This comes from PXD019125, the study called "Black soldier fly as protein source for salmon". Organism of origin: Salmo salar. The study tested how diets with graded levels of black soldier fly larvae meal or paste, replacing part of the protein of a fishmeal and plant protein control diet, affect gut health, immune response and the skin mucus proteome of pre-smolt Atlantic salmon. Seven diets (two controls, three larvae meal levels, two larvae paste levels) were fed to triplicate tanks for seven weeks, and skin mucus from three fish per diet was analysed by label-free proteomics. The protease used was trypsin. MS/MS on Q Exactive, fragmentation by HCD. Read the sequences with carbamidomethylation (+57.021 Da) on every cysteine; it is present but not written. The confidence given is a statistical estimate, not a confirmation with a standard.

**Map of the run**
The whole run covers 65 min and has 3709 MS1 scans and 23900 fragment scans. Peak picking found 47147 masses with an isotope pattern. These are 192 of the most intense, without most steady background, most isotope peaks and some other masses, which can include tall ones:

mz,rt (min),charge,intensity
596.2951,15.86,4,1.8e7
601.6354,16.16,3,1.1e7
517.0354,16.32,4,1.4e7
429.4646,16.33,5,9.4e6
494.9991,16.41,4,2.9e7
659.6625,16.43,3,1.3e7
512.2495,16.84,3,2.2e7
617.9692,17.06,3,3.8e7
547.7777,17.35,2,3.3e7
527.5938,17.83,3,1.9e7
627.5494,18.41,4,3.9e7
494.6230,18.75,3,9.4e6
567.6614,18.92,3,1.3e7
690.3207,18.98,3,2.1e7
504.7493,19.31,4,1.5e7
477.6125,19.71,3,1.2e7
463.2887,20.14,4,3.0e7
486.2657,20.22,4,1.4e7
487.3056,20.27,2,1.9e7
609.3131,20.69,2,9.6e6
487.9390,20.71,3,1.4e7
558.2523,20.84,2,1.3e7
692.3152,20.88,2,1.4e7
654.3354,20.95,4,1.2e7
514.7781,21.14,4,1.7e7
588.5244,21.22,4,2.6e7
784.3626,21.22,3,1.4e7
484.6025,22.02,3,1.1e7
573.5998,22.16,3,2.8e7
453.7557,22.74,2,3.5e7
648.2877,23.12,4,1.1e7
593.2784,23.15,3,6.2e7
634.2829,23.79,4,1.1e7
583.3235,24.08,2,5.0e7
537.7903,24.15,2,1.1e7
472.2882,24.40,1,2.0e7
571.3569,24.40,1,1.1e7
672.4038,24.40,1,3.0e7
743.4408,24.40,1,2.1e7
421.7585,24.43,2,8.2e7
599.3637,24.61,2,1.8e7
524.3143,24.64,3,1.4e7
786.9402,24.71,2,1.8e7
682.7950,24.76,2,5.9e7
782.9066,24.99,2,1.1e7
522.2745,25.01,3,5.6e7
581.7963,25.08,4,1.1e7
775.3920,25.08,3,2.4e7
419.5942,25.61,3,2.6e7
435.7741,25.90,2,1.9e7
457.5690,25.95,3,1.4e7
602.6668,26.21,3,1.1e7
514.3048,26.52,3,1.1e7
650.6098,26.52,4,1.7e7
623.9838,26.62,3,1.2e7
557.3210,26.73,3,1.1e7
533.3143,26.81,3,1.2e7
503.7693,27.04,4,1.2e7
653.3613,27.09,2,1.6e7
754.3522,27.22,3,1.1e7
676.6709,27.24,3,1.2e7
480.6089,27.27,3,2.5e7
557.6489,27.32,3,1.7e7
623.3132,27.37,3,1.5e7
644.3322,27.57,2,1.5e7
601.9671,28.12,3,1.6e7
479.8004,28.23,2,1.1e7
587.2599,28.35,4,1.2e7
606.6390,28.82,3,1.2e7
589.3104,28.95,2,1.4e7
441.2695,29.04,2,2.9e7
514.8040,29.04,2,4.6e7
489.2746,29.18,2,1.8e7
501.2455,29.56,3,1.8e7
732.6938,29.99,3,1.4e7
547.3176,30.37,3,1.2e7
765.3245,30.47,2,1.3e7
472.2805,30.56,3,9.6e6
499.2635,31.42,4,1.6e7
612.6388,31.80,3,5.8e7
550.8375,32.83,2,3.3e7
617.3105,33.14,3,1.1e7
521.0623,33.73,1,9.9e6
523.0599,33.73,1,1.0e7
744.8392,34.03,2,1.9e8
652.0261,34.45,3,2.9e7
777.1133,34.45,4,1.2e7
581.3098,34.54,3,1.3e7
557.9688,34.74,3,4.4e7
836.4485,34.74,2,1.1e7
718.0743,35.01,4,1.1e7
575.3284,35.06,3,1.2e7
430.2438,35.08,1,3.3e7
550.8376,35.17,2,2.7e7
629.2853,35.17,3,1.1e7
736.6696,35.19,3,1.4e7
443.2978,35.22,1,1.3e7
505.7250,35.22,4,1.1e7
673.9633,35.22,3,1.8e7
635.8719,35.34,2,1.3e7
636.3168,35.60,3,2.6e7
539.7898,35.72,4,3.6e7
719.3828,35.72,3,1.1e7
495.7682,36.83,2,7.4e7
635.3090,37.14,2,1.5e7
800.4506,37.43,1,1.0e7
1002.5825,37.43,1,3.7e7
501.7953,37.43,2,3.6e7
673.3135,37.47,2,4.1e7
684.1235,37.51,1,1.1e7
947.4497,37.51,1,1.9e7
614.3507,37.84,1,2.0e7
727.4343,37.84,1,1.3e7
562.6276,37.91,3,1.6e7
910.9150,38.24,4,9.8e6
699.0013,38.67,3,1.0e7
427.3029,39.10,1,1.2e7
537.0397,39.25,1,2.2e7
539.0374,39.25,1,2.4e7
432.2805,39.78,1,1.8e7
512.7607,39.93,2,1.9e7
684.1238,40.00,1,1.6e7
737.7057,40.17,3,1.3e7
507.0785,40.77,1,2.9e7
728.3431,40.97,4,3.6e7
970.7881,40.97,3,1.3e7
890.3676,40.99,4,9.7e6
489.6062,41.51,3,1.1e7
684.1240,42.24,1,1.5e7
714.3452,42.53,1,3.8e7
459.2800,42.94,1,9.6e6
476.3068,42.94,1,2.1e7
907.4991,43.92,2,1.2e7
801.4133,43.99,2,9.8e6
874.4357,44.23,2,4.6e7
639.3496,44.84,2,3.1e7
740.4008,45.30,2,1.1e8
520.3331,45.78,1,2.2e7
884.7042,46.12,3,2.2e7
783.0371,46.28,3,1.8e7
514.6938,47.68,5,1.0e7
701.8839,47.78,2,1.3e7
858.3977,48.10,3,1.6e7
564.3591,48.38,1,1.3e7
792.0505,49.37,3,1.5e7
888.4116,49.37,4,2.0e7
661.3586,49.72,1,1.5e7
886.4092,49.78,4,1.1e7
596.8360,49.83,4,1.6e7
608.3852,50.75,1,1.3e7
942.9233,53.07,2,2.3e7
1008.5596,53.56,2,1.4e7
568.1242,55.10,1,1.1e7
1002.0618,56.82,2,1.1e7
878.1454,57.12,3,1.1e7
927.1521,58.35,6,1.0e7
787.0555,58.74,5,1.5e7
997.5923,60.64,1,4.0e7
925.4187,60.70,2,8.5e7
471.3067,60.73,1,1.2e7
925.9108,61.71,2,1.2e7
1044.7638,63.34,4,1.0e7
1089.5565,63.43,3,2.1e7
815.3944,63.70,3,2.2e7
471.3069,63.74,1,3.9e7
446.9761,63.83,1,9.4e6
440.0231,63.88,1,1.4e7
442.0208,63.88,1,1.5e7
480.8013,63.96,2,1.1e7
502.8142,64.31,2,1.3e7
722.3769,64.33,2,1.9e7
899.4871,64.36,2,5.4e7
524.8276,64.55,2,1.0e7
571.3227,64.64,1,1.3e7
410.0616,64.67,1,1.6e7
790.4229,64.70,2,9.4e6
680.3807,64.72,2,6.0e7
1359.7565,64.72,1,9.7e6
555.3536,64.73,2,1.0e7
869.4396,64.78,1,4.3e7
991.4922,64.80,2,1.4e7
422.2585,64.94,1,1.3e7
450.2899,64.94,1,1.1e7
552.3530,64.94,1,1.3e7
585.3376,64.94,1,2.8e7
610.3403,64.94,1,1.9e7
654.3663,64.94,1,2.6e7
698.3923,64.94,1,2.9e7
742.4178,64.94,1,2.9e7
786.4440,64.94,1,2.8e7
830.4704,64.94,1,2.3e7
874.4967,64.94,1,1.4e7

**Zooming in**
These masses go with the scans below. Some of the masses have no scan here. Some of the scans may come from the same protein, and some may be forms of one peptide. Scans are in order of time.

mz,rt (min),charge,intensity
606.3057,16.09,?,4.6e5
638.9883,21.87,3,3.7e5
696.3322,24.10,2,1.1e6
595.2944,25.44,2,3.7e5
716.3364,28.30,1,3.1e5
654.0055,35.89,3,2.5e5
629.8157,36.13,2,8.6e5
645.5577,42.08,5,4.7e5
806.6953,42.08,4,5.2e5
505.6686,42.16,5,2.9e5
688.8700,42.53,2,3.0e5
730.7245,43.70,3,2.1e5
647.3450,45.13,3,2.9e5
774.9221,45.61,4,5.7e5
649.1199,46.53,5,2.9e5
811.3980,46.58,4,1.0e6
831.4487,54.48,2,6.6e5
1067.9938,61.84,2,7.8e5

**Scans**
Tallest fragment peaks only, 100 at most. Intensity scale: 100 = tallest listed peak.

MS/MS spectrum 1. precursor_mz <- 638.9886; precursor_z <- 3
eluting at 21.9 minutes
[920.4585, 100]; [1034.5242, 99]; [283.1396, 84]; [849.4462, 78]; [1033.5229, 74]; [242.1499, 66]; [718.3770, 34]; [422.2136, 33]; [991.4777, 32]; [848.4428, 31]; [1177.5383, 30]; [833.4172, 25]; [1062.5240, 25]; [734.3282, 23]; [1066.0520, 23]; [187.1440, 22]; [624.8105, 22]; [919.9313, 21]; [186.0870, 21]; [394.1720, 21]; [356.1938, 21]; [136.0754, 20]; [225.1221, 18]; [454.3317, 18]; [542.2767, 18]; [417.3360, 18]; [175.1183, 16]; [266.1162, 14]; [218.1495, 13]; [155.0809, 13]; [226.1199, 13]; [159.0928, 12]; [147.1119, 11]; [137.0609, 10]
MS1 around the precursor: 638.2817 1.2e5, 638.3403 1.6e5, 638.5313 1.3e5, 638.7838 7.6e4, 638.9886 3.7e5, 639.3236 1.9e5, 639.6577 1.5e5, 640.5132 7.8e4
Assigned peaks: 920.46 (y9+) | 283.14 (b4+) | 718.38 (y7+) | 991.48 (y10+) | 1177.54 (y12+) | 833.42 (y8+) | 1062.52 (y11+) | 394.17 (b5-NH3+) | 218.15 (y2+) | 226.12 (b3+) | 147.11 (y1+)
Match: AGPGQLTLDAASDSGNNKAK (99%)

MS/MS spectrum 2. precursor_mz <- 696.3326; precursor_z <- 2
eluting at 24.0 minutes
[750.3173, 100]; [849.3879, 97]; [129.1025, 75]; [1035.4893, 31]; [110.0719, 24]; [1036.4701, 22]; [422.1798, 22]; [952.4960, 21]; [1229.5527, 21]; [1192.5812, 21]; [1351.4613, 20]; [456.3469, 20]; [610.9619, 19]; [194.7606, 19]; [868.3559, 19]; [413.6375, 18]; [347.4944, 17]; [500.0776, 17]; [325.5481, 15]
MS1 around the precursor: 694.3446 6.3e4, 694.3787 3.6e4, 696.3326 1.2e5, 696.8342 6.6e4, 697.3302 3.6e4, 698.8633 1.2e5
Assigned peaks: 750.32 (y6+) | 849.39 (y7+) | 129.10 (a2+) | 1035.49 (y9+) | 422.18 (y3+)
Match: VGEASVVNVDCSR (90%)

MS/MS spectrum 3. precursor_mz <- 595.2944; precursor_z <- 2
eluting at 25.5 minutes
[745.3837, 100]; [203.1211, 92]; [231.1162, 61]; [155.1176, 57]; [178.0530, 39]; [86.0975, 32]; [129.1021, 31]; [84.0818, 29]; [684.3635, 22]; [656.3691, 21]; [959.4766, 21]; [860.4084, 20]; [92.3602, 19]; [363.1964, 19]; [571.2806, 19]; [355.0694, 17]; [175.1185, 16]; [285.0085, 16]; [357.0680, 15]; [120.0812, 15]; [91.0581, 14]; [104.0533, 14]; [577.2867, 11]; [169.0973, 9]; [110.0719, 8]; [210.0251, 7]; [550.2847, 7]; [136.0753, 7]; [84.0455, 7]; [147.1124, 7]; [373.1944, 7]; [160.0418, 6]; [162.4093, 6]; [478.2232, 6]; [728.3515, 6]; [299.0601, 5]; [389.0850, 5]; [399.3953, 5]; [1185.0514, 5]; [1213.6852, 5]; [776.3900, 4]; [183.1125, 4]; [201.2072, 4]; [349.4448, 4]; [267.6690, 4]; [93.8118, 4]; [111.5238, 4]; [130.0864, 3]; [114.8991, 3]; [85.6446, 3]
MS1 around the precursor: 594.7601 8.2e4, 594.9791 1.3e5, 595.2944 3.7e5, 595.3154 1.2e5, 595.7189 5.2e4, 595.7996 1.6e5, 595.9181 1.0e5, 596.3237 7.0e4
Assigned peaks: 745.38 (y7+) | 203.12 (a2+) | 231.12 (b2+) | 959.48 (y9+) | 860.41 (y8+) | 363.20 (y3+) | 175.12 (y1+) | 104.05 (immonium M) | 577.29 (y5+) | 169.10 (internal-PA) | 373.19 (y7++) | 478.22 (y4+) | 728.35 (y7-NH3+)
Match: VMVDPAVDTSR (90%)

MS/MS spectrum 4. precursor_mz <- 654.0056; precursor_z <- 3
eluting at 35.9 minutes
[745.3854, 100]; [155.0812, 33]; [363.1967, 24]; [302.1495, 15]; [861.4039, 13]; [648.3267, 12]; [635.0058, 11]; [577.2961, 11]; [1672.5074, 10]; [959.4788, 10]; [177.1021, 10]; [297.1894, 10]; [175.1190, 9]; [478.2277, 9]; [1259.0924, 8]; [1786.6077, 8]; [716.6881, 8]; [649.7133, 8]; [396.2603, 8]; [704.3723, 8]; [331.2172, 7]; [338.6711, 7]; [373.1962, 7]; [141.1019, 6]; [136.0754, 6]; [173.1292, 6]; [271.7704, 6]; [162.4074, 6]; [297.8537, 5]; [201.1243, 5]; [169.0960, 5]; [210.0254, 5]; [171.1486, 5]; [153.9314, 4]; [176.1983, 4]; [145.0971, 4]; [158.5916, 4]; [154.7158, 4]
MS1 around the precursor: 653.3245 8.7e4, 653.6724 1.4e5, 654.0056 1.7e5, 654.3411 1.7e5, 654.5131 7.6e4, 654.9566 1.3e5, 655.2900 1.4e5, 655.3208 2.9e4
Assigned peaks: 745.39 (y7+) | 155.08 (b2-H2O+) | 363.20 (y3+) | 302.15 (internal-PGF) | 648.33 (y6+) | 577.30 (y5+) | 959.48 (y9+) | 175.12 (y1+) | 478.23 (y4+) | 396.26 (internal-PAKV) | 373.20 (y7++) | 141.10 (internal-PA-CO) | 169.10 (internal-PA) | 145.10 (a2+)
Match: ATPGFPAKVMVDPAVDTSR picked at isotope +1 (90%)

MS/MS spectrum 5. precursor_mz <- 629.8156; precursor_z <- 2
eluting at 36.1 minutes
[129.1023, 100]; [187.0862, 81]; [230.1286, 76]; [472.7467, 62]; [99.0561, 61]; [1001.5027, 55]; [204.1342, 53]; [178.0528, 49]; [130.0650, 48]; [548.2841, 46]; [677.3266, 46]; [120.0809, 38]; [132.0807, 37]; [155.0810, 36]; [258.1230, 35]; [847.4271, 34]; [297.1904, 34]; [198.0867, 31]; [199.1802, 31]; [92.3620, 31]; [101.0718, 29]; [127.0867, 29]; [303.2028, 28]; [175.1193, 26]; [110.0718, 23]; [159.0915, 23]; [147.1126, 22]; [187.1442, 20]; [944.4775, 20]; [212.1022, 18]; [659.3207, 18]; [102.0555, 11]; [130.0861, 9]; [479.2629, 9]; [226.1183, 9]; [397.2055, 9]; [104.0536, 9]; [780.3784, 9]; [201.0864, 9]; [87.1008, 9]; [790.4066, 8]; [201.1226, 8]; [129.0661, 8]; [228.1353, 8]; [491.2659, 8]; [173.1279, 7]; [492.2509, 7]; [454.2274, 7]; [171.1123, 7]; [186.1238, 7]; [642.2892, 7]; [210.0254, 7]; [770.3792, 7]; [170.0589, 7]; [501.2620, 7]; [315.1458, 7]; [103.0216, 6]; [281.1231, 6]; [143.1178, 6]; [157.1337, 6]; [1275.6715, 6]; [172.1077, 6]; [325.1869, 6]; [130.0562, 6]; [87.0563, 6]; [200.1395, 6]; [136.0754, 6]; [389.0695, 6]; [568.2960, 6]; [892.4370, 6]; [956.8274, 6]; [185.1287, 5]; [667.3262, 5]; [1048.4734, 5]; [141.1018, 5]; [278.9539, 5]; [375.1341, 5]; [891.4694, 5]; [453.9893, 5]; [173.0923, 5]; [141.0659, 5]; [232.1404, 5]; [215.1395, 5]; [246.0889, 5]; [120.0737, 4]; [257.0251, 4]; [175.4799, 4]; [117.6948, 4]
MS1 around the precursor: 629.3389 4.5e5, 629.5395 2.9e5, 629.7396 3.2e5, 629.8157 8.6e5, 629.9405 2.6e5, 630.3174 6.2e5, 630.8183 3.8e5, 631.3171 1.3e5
Assigned peaks: 129.10 (y1-H2O+) | 230.13 (a2+) | 472.75 (y10++) | 1001.50 (y11+) | 204.13 (y2+) | 548.28 (y6+) | 677.33 (y7+) | 258.12 (b2+) | 847.43 (y9+) | 303.20 (y3+) | 159.09 (immonium W) | 147.11 (y1+) | 944.48 (y10+) | 212.10 (internal-GPG) | 659.32 (y7-H2O+) | 102.06 (immonium E) | 130.09 (y1-NH3+) | 397.21 (internal-PGLE) | 104.05 (immonium M) | 790.41 (y8+) | 491.27 (y5+) | 492.25 (y11-H2O++) | 454.23 (internal-PGLEG) | 186.12 (y2-H2O+) | 501.26 (y11++) | 315.15 (b3+) | 325.19 (internal-GPGL) | 375.13 (internal-EGGM) | 246.09 (internal-GGM)
Match: AWGPGLEGGMVGK (99%)

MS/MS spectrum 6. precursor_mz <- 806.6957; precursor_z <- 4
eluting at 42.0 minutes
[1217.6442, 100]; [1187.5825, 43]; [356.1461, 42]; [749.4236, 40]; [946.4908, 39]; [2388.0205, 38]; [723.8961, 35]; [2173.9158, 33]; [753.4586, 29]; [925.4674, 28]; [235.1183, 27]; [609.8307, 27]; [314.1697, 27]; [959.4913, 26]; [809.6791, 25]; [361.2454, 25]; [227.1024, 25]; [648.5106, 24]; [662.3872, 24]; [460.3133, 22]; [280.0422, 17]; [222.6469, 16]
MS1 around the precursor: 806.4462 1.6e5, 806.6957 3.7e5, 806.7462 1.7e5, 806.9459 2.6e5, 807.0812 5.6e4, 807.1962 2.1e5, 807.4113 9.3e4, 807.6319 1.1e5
Assigned peaks: 1217.64 (y11+) | 356.15 (internal-PEE) | 749.42 (y7+) | 361.25 (y3+) | 662.39 (y6+) | 460.31 (y4+)
Match: KSKPHIQVDIGGGQLKTFAPEEISAMVLTK picked at isotope +1 (60%)

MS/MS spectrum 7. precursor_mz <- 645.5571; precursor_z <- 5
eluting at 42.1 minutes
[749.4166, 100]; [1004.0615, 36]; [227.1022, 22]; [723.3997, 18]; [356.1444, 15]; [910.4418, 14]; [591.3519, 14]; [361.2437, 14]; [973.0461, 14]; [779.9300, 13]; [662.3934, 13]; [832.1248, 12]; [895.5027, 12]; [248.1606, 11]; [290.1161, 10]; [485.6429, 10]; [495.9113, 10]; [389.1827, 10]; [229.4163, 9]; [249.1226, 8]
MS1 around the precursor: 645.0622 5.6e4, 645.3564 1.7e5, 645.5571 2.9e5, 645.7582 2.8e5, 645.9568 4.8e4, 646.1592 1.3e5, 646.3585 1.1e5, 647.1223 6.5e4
Assigned peaks: 749.42 (y7+) | 227.10 (internal-PE) | 723.40 (b14++) | 356.14 (internal-PEE) | 591.35 (y5+) | 361.24 (y3+) | 973.05 (y18-H2O++) | 779.93 (b15++) | 662.39 (y6+) | 248.16 (y2+) | 290.12 (internal-SAM) | 389.18 (internal-SAMV) | 249.12 (internal-TF)
Match: KSKPHIQVDIGGGQLKTFAPEEISAMVLTK picked at isotope +1 (60%)

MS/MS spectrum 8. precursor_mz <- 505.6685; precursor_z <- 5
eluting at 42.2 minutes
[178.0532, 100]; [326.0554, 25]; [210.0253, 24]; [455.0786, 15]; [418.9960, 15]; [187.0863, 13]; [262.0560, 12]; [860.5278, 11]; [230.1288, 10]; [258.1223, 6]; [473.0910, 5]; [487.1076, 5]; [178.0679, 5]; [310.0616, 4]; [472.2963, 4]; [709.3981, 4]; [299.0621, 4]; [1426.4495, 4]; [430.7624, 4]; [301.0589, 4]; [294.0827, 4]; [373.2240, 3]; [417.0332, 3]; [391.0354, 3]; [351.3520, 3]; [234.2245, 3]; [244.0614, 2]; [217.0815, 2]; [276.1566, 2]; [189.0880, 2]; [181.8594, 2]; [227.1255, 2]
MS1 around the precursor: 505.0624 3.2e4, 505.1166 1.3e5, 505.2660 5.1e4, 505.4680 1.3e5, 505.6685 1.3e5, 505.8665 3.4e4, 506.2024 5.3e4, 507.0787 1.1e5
Assigned peaks: 860.53 (y7+) | 230.13 (a2+) | 258.12 (b2+) | 430.76 (y7++) | 276.16 (y2+)
Match: AWTDSAVQHDIKYFPFKVIEK picked at isotope +2 (60%)

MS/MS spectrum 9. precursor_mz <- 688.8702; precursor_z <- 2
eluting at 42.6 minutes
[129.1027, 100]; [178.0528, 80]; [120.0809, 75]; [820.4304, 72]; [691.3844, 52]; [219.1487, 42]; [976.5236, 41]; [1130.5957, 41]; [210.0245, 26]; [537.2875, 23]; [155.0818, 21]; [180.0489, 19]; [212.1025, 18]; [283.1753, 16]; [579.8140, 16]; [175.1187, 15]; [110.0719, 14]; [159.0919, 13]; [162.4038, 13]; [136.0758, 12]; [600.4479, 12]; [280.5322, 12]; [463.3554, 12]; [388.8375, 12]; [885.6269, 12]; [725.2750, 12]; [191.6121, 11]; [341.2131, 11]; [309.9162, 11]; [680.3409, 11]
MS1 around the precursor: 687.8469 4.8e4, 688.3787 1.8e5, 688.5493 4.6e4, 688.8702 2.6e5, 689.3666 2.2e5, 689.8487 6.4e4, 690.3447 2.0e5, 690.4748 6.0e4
Assigned peaks: 120.08 (immonium F) | 820.43 (y7+) | 691.38 (y6+) | 219.15 (a2+) | 976.52 (y9+) | 1130.60 (y11+) | 537.29 (y10++) | 155.08 (internal-GP) | 212.10 (internal-GPG) | 175.12 (y1+)
Match: VFGPGVEGQALFR (99%)

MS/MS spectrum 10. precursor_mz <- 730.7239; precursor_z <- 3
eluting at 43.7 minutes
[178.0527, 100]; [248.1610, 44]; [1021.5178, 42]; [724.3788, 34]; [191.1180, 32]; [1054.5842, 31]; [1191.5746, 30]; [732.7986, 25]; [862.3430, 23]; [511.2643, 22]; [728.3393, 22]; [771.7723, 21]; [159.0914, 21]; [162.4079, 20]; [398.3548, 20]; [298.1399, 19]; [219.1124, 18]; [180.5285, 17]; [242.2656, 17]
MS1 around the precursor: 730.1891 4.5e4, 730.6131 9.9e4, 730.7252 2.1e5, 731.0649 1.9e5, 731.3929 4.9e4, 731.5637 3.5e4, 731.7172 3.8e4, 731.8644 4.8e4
Assigned peaks: 248.16 (y2+) | 1021.52 (y9+) | 724.38 (y6+) | 191.12 (a2+) | 1054.58 (b12+) | 511.26 (y9++) | 298.14 (internal-PAE) | 219.11 (b2+)
Match: AFGPGLKGGLVGNPAEFTIDTK picked at isotope +1 (60%)

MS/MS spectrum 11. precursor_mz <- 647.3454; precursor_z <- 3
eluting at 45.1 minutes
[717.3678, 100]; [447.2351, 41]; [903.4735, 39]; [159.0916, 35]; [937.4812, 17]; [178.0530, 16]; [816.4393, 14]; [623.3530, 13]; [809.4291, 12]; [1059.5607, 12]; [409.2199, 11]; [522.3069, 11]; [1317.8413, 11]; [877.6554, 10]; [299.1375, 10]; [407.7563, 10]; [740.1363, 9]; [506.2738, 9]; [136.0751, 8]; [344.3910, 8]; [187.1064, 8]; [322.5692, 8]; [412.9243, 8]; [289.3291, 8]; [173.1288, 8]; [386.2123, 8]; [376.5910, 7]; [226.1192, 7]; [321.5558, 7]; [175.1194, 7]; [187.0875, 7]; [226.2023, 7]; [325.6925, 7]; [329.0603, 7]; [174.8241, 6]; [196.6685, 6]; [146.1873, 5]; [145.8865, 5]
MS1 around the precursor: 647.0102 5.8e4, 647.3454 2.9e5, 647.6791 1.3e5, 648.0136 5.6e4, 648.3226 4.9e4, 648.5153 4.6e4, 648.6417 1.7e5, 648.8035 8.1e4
Assigned peaks: 717.37 (y6+) | 903.47 (y8+) | 159.09 (immonium W) | 816.44 (y7+) | 623.35 (b6+) | 809.43 (b7+) | 1059.56 (y10+) | 409.22 (b4+) | 522.31 (b5+) | 299.14 (internal-PNS) | 506.27 (y4+) | 187.11 (internal-VS) | 175.12 (y1+)
Match: HTVAITWAGVSVPNSPFR picked at isotope +1 (99%)

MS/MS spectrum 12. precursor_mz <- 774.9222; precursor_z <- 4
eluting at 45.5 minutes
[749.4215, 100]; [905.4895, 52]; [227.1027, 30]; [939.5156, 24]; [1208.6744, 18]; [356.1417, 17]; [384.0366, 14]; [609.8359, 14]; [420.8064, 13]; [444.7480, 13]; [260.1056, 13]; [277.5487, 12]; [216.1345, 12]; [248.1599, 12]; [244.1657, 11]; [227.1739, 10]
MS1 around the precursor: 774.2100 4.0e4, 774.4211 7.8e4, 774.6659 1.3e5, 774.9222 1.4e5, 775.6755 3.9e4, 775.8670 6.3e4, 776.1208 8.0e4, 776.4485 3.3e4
Assigned peaks: 749.42 (y7+) | 905.49 (b8+) | 227.10 (internal-PE) | 939.52 (b18++) | 216.13 (b2+) | 248.16 (y2+)
Match: SKPHIQVDIGGGQLKTFAPEEISAMVLTK picked at isotope +2 (60%)

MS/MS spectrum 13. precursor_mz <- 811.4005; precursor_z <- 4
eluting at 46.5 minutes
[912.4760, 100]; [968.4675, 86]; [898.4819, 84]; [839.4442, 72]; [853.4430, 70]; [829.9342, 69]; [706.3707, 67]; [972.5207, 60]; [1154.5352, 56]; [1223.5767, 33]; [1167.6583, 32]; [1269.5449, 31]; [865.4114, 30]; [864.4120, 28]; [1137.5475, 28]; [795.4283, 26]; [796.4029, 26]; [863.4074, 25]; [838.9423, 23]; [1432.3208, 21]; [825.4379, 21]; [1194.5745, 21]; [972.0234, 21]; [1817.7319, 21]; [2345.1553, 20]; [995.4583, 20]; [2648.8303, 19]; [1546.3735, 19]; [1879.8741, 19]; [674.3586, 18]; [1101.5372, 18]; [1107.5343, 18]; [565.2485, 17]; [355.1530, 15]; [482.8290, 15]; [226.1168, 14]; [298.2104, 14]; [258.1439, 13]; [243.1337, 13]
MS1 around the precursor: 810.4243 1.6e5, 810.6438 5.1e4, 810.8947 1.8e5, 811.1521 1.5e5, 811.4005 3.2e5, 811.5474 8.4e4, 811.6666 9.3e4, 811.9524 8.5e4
Assigned peaks: 912.48 (b16++) | 968.47 (y8+) | 839.44 (b15++ isotope) | 853.44 (y7+) | 829.93 (b15-H2O++) | 706.37 (y6+) | 1154.54 (y10+) | 1269.54 (y11+) | 795.43 (b14++) | 838.94 (b15++) | 674.36 (b12++) | 258.14 (internal-GLS) | 243.13 (internal-IE)
Match: RGLSAQHQARIEIESFFDGEDFSETLTR picked at isotope +3 (90%)

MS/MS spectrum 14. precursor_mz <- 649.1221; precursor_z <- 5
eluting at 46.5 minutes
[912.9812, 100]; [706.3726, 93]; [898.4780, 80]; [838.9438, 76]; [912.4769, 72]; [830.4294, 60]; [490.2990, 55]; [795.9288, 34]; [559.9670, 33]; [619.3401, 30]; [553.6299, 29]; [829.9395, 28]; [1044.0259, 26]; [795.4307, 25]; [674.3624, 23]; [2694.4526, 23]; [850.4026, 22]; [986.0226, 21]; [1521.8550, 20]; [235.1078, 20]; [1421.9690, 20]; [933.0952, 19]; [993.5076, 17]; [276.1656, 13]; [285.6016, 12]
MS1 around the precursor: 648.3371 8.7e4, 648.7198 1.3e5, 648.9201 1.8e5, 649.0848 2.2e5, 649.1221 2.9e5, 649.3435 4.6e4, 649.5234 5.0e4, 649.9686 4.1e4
Assigned peaks: 912.98 (b16++ isotope) | 706.37 (y6+) | 838.94 (b15++) | 912.48 (b16++) | 830.43 (b15-NH3++) | 490.30 (y4+) | 795.93 (b14++ isotope) | 619.34 (y5+) | 829.94 (b15-H2O++) | 795.43 (b14++) | 674.36 (b12++) | 986.02 (b17++) | 235.11 (internal-SF) | 276.17 (y2+)
Match: RGLSAQHQARIEIESFFDGEDFSETLTR picked at isotope +2 (90%)

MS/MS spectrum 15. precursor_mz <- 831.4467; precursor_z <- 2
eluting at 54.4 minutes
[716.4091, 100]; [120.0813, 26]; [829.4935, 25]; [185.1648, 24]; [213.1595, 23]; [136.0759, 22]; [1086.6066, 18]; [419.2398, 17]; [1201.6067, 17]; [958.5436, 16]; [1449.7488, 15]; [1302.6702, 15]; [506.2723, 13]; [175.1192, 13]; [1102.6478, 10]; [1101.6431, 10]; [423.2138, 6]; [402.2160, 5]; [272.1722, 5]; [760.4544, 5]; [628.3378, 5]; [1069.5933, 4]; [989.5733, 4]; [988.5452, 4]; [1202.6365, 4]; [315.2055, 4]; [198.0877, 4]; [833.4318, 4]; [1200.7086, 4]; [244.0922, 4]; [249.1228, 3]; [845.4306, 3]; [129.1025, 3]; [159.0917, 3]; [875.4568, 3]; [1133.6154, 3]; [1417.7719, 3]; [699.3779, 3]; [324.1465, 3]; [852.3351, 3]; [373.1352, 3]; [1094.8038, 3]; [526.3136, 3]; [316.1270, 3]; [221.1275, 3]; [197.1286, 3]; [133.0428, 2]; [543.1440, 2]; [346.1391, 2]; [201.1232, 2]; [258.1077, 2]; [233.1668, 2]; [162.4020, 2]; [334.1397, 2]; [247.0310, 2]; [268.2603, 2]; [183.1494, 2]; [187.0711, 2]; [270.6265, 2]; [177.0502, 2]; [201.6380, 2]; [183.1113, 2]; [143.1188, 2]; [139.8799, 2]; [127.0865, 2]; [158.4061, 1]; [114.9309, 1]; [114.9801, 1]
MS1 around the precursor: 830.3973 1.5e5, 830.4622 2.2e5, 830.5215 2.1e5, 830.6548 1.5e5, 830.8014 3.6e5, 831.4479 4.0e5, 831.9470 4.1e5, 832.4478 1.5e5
Assigned peaks: 716.41 (y6+) | 120.08 (immonium F) | 829.49 (y7+) | 185.16 (a2+) | 213.16 (b2+) | 419.24 (y3+) | 958.54 (y8+) | 1449.75 (y12+) | 1302.67 (y11+) | 506.27 (y4+) | 175.12 (y1+) | 402.22 (y3-NH3+) | 244.09 (internal-DQ) | 249.12 (internal-FT) | 699.38 (y6-NH3+) | 373.14 (internal-DQE) | 221.13 (internal-FT-CO) | 201.12 (internal-IS) | 258.11 (internal-QE) | 183.11 (internal-IS-H2O)
Match: VLFTDQEIPISPFR (99%)

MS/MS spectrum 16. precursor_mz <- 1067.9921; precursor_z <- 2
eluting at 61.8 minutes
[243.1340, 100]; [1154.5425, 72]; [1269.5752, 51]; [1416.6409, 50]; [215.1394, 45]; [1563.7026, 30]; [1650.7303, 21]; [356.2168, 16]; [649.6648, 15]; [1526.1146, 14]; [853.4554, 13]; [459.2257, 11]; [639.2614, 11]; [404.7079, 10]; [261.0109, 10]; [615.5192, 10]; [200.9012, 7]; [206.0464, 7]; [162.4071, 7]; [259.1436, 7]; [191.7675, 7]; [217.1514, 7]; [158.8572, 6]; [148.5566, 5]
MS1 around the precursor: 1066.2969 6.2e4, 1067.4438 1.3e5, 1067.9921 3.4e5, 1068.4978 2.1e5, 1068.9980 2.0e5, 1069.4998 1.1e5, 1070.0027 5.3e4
Assigned peaks: 243.13 (b2+) | 1154.54 (y10+) | 1269.58 (y11+) | 1416.64 (y12+) | 215.14 (a2+) | 1563.70 (y13+) | 1650.73 (y14+) | 356.22 (b3+) | 853.46 (y7+) | 259.14 (y2-NH3+)
Match: IEIESFFDGEDFSETLTR (90%)

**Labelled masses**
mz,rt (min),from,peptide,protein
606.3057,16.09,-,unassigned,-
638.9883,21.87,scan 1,AGPGQLTLDAASDSGNNKAK,flnba
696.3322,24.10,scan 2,VGEASVVNVDCSR,flnba
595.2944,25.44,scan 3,VMVDPAVDTSR,flnba
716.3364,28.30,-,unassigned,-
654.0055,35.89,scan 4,ATPGFPAKVMVDPAVDTSR picked at isotope +1,flnba
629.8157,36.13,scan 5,AWGPGLEGGMVGK,flnba
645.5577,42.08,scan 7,KSKPHIQVDIGGGQLKTFAPEEISAMVLTK picked at isotope +1 (uncertain),"GRP78, if the peptide is right"
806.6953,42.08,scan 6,KSKPHIQVDIGGGQLKTFAPEEISAMVLTK picked at isotope +1 (uncertain),"GRP78, if the peptide is right"
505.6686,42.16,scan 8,AWTDSAVQHDIKYFPFKVIEK picked at isotope +2 (uncertain),"GRP78, if the peptide is right"
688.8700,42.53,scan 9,VFGPGVEGQALFR,flnba
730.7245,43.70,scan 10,AFGPGLKGGLVGNPAEFTIDTK picked at isotope +1 (uncertain),"flnba, if the peptide is right"
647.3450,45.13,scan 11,HTVAITWAGVSVPNSPFR picked at isotope +1,flnba
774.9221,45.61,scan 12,SKPHIQVDIGGGQLKTFAPEEISAMVLTK picked at isotope +2 (uncertain),"GRP78, if the peptide is right"
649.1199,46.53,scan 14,RGLSAQHQARIEIESFFDGEDFSETLTR picked at isotope +2,GRP78
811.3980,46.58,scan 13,RGLSAQHQARIEIESFFDGEDFSETLTR picked at isotope +3,GRP78
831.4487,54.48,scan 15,VLFTDQEIPISPFR,flnba
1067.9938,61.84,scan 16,IEIESFFDGEDFSETLTR,GRP78

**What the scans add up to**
- Scans 1, 2, 3, 4, 5, 9, 11 and 15: 8 peptides of Filamin-B isoform X1 (flnba, A0ABM3DS75). These scans cover residues 551-563, 713-730, 820-833, 1147-1179, 1212-1230 and 1233-1245 of its 2604 residues. Scan 10 may belong here too.
- Scans 13, 14 and 16: 2 peptides of Endoplasmic reticulum chaperone BIP (GRP78, B5X397). These scans cover residues 295-322 of its 657 residues. Scans 6, 7, 8 and 12 may belong here too.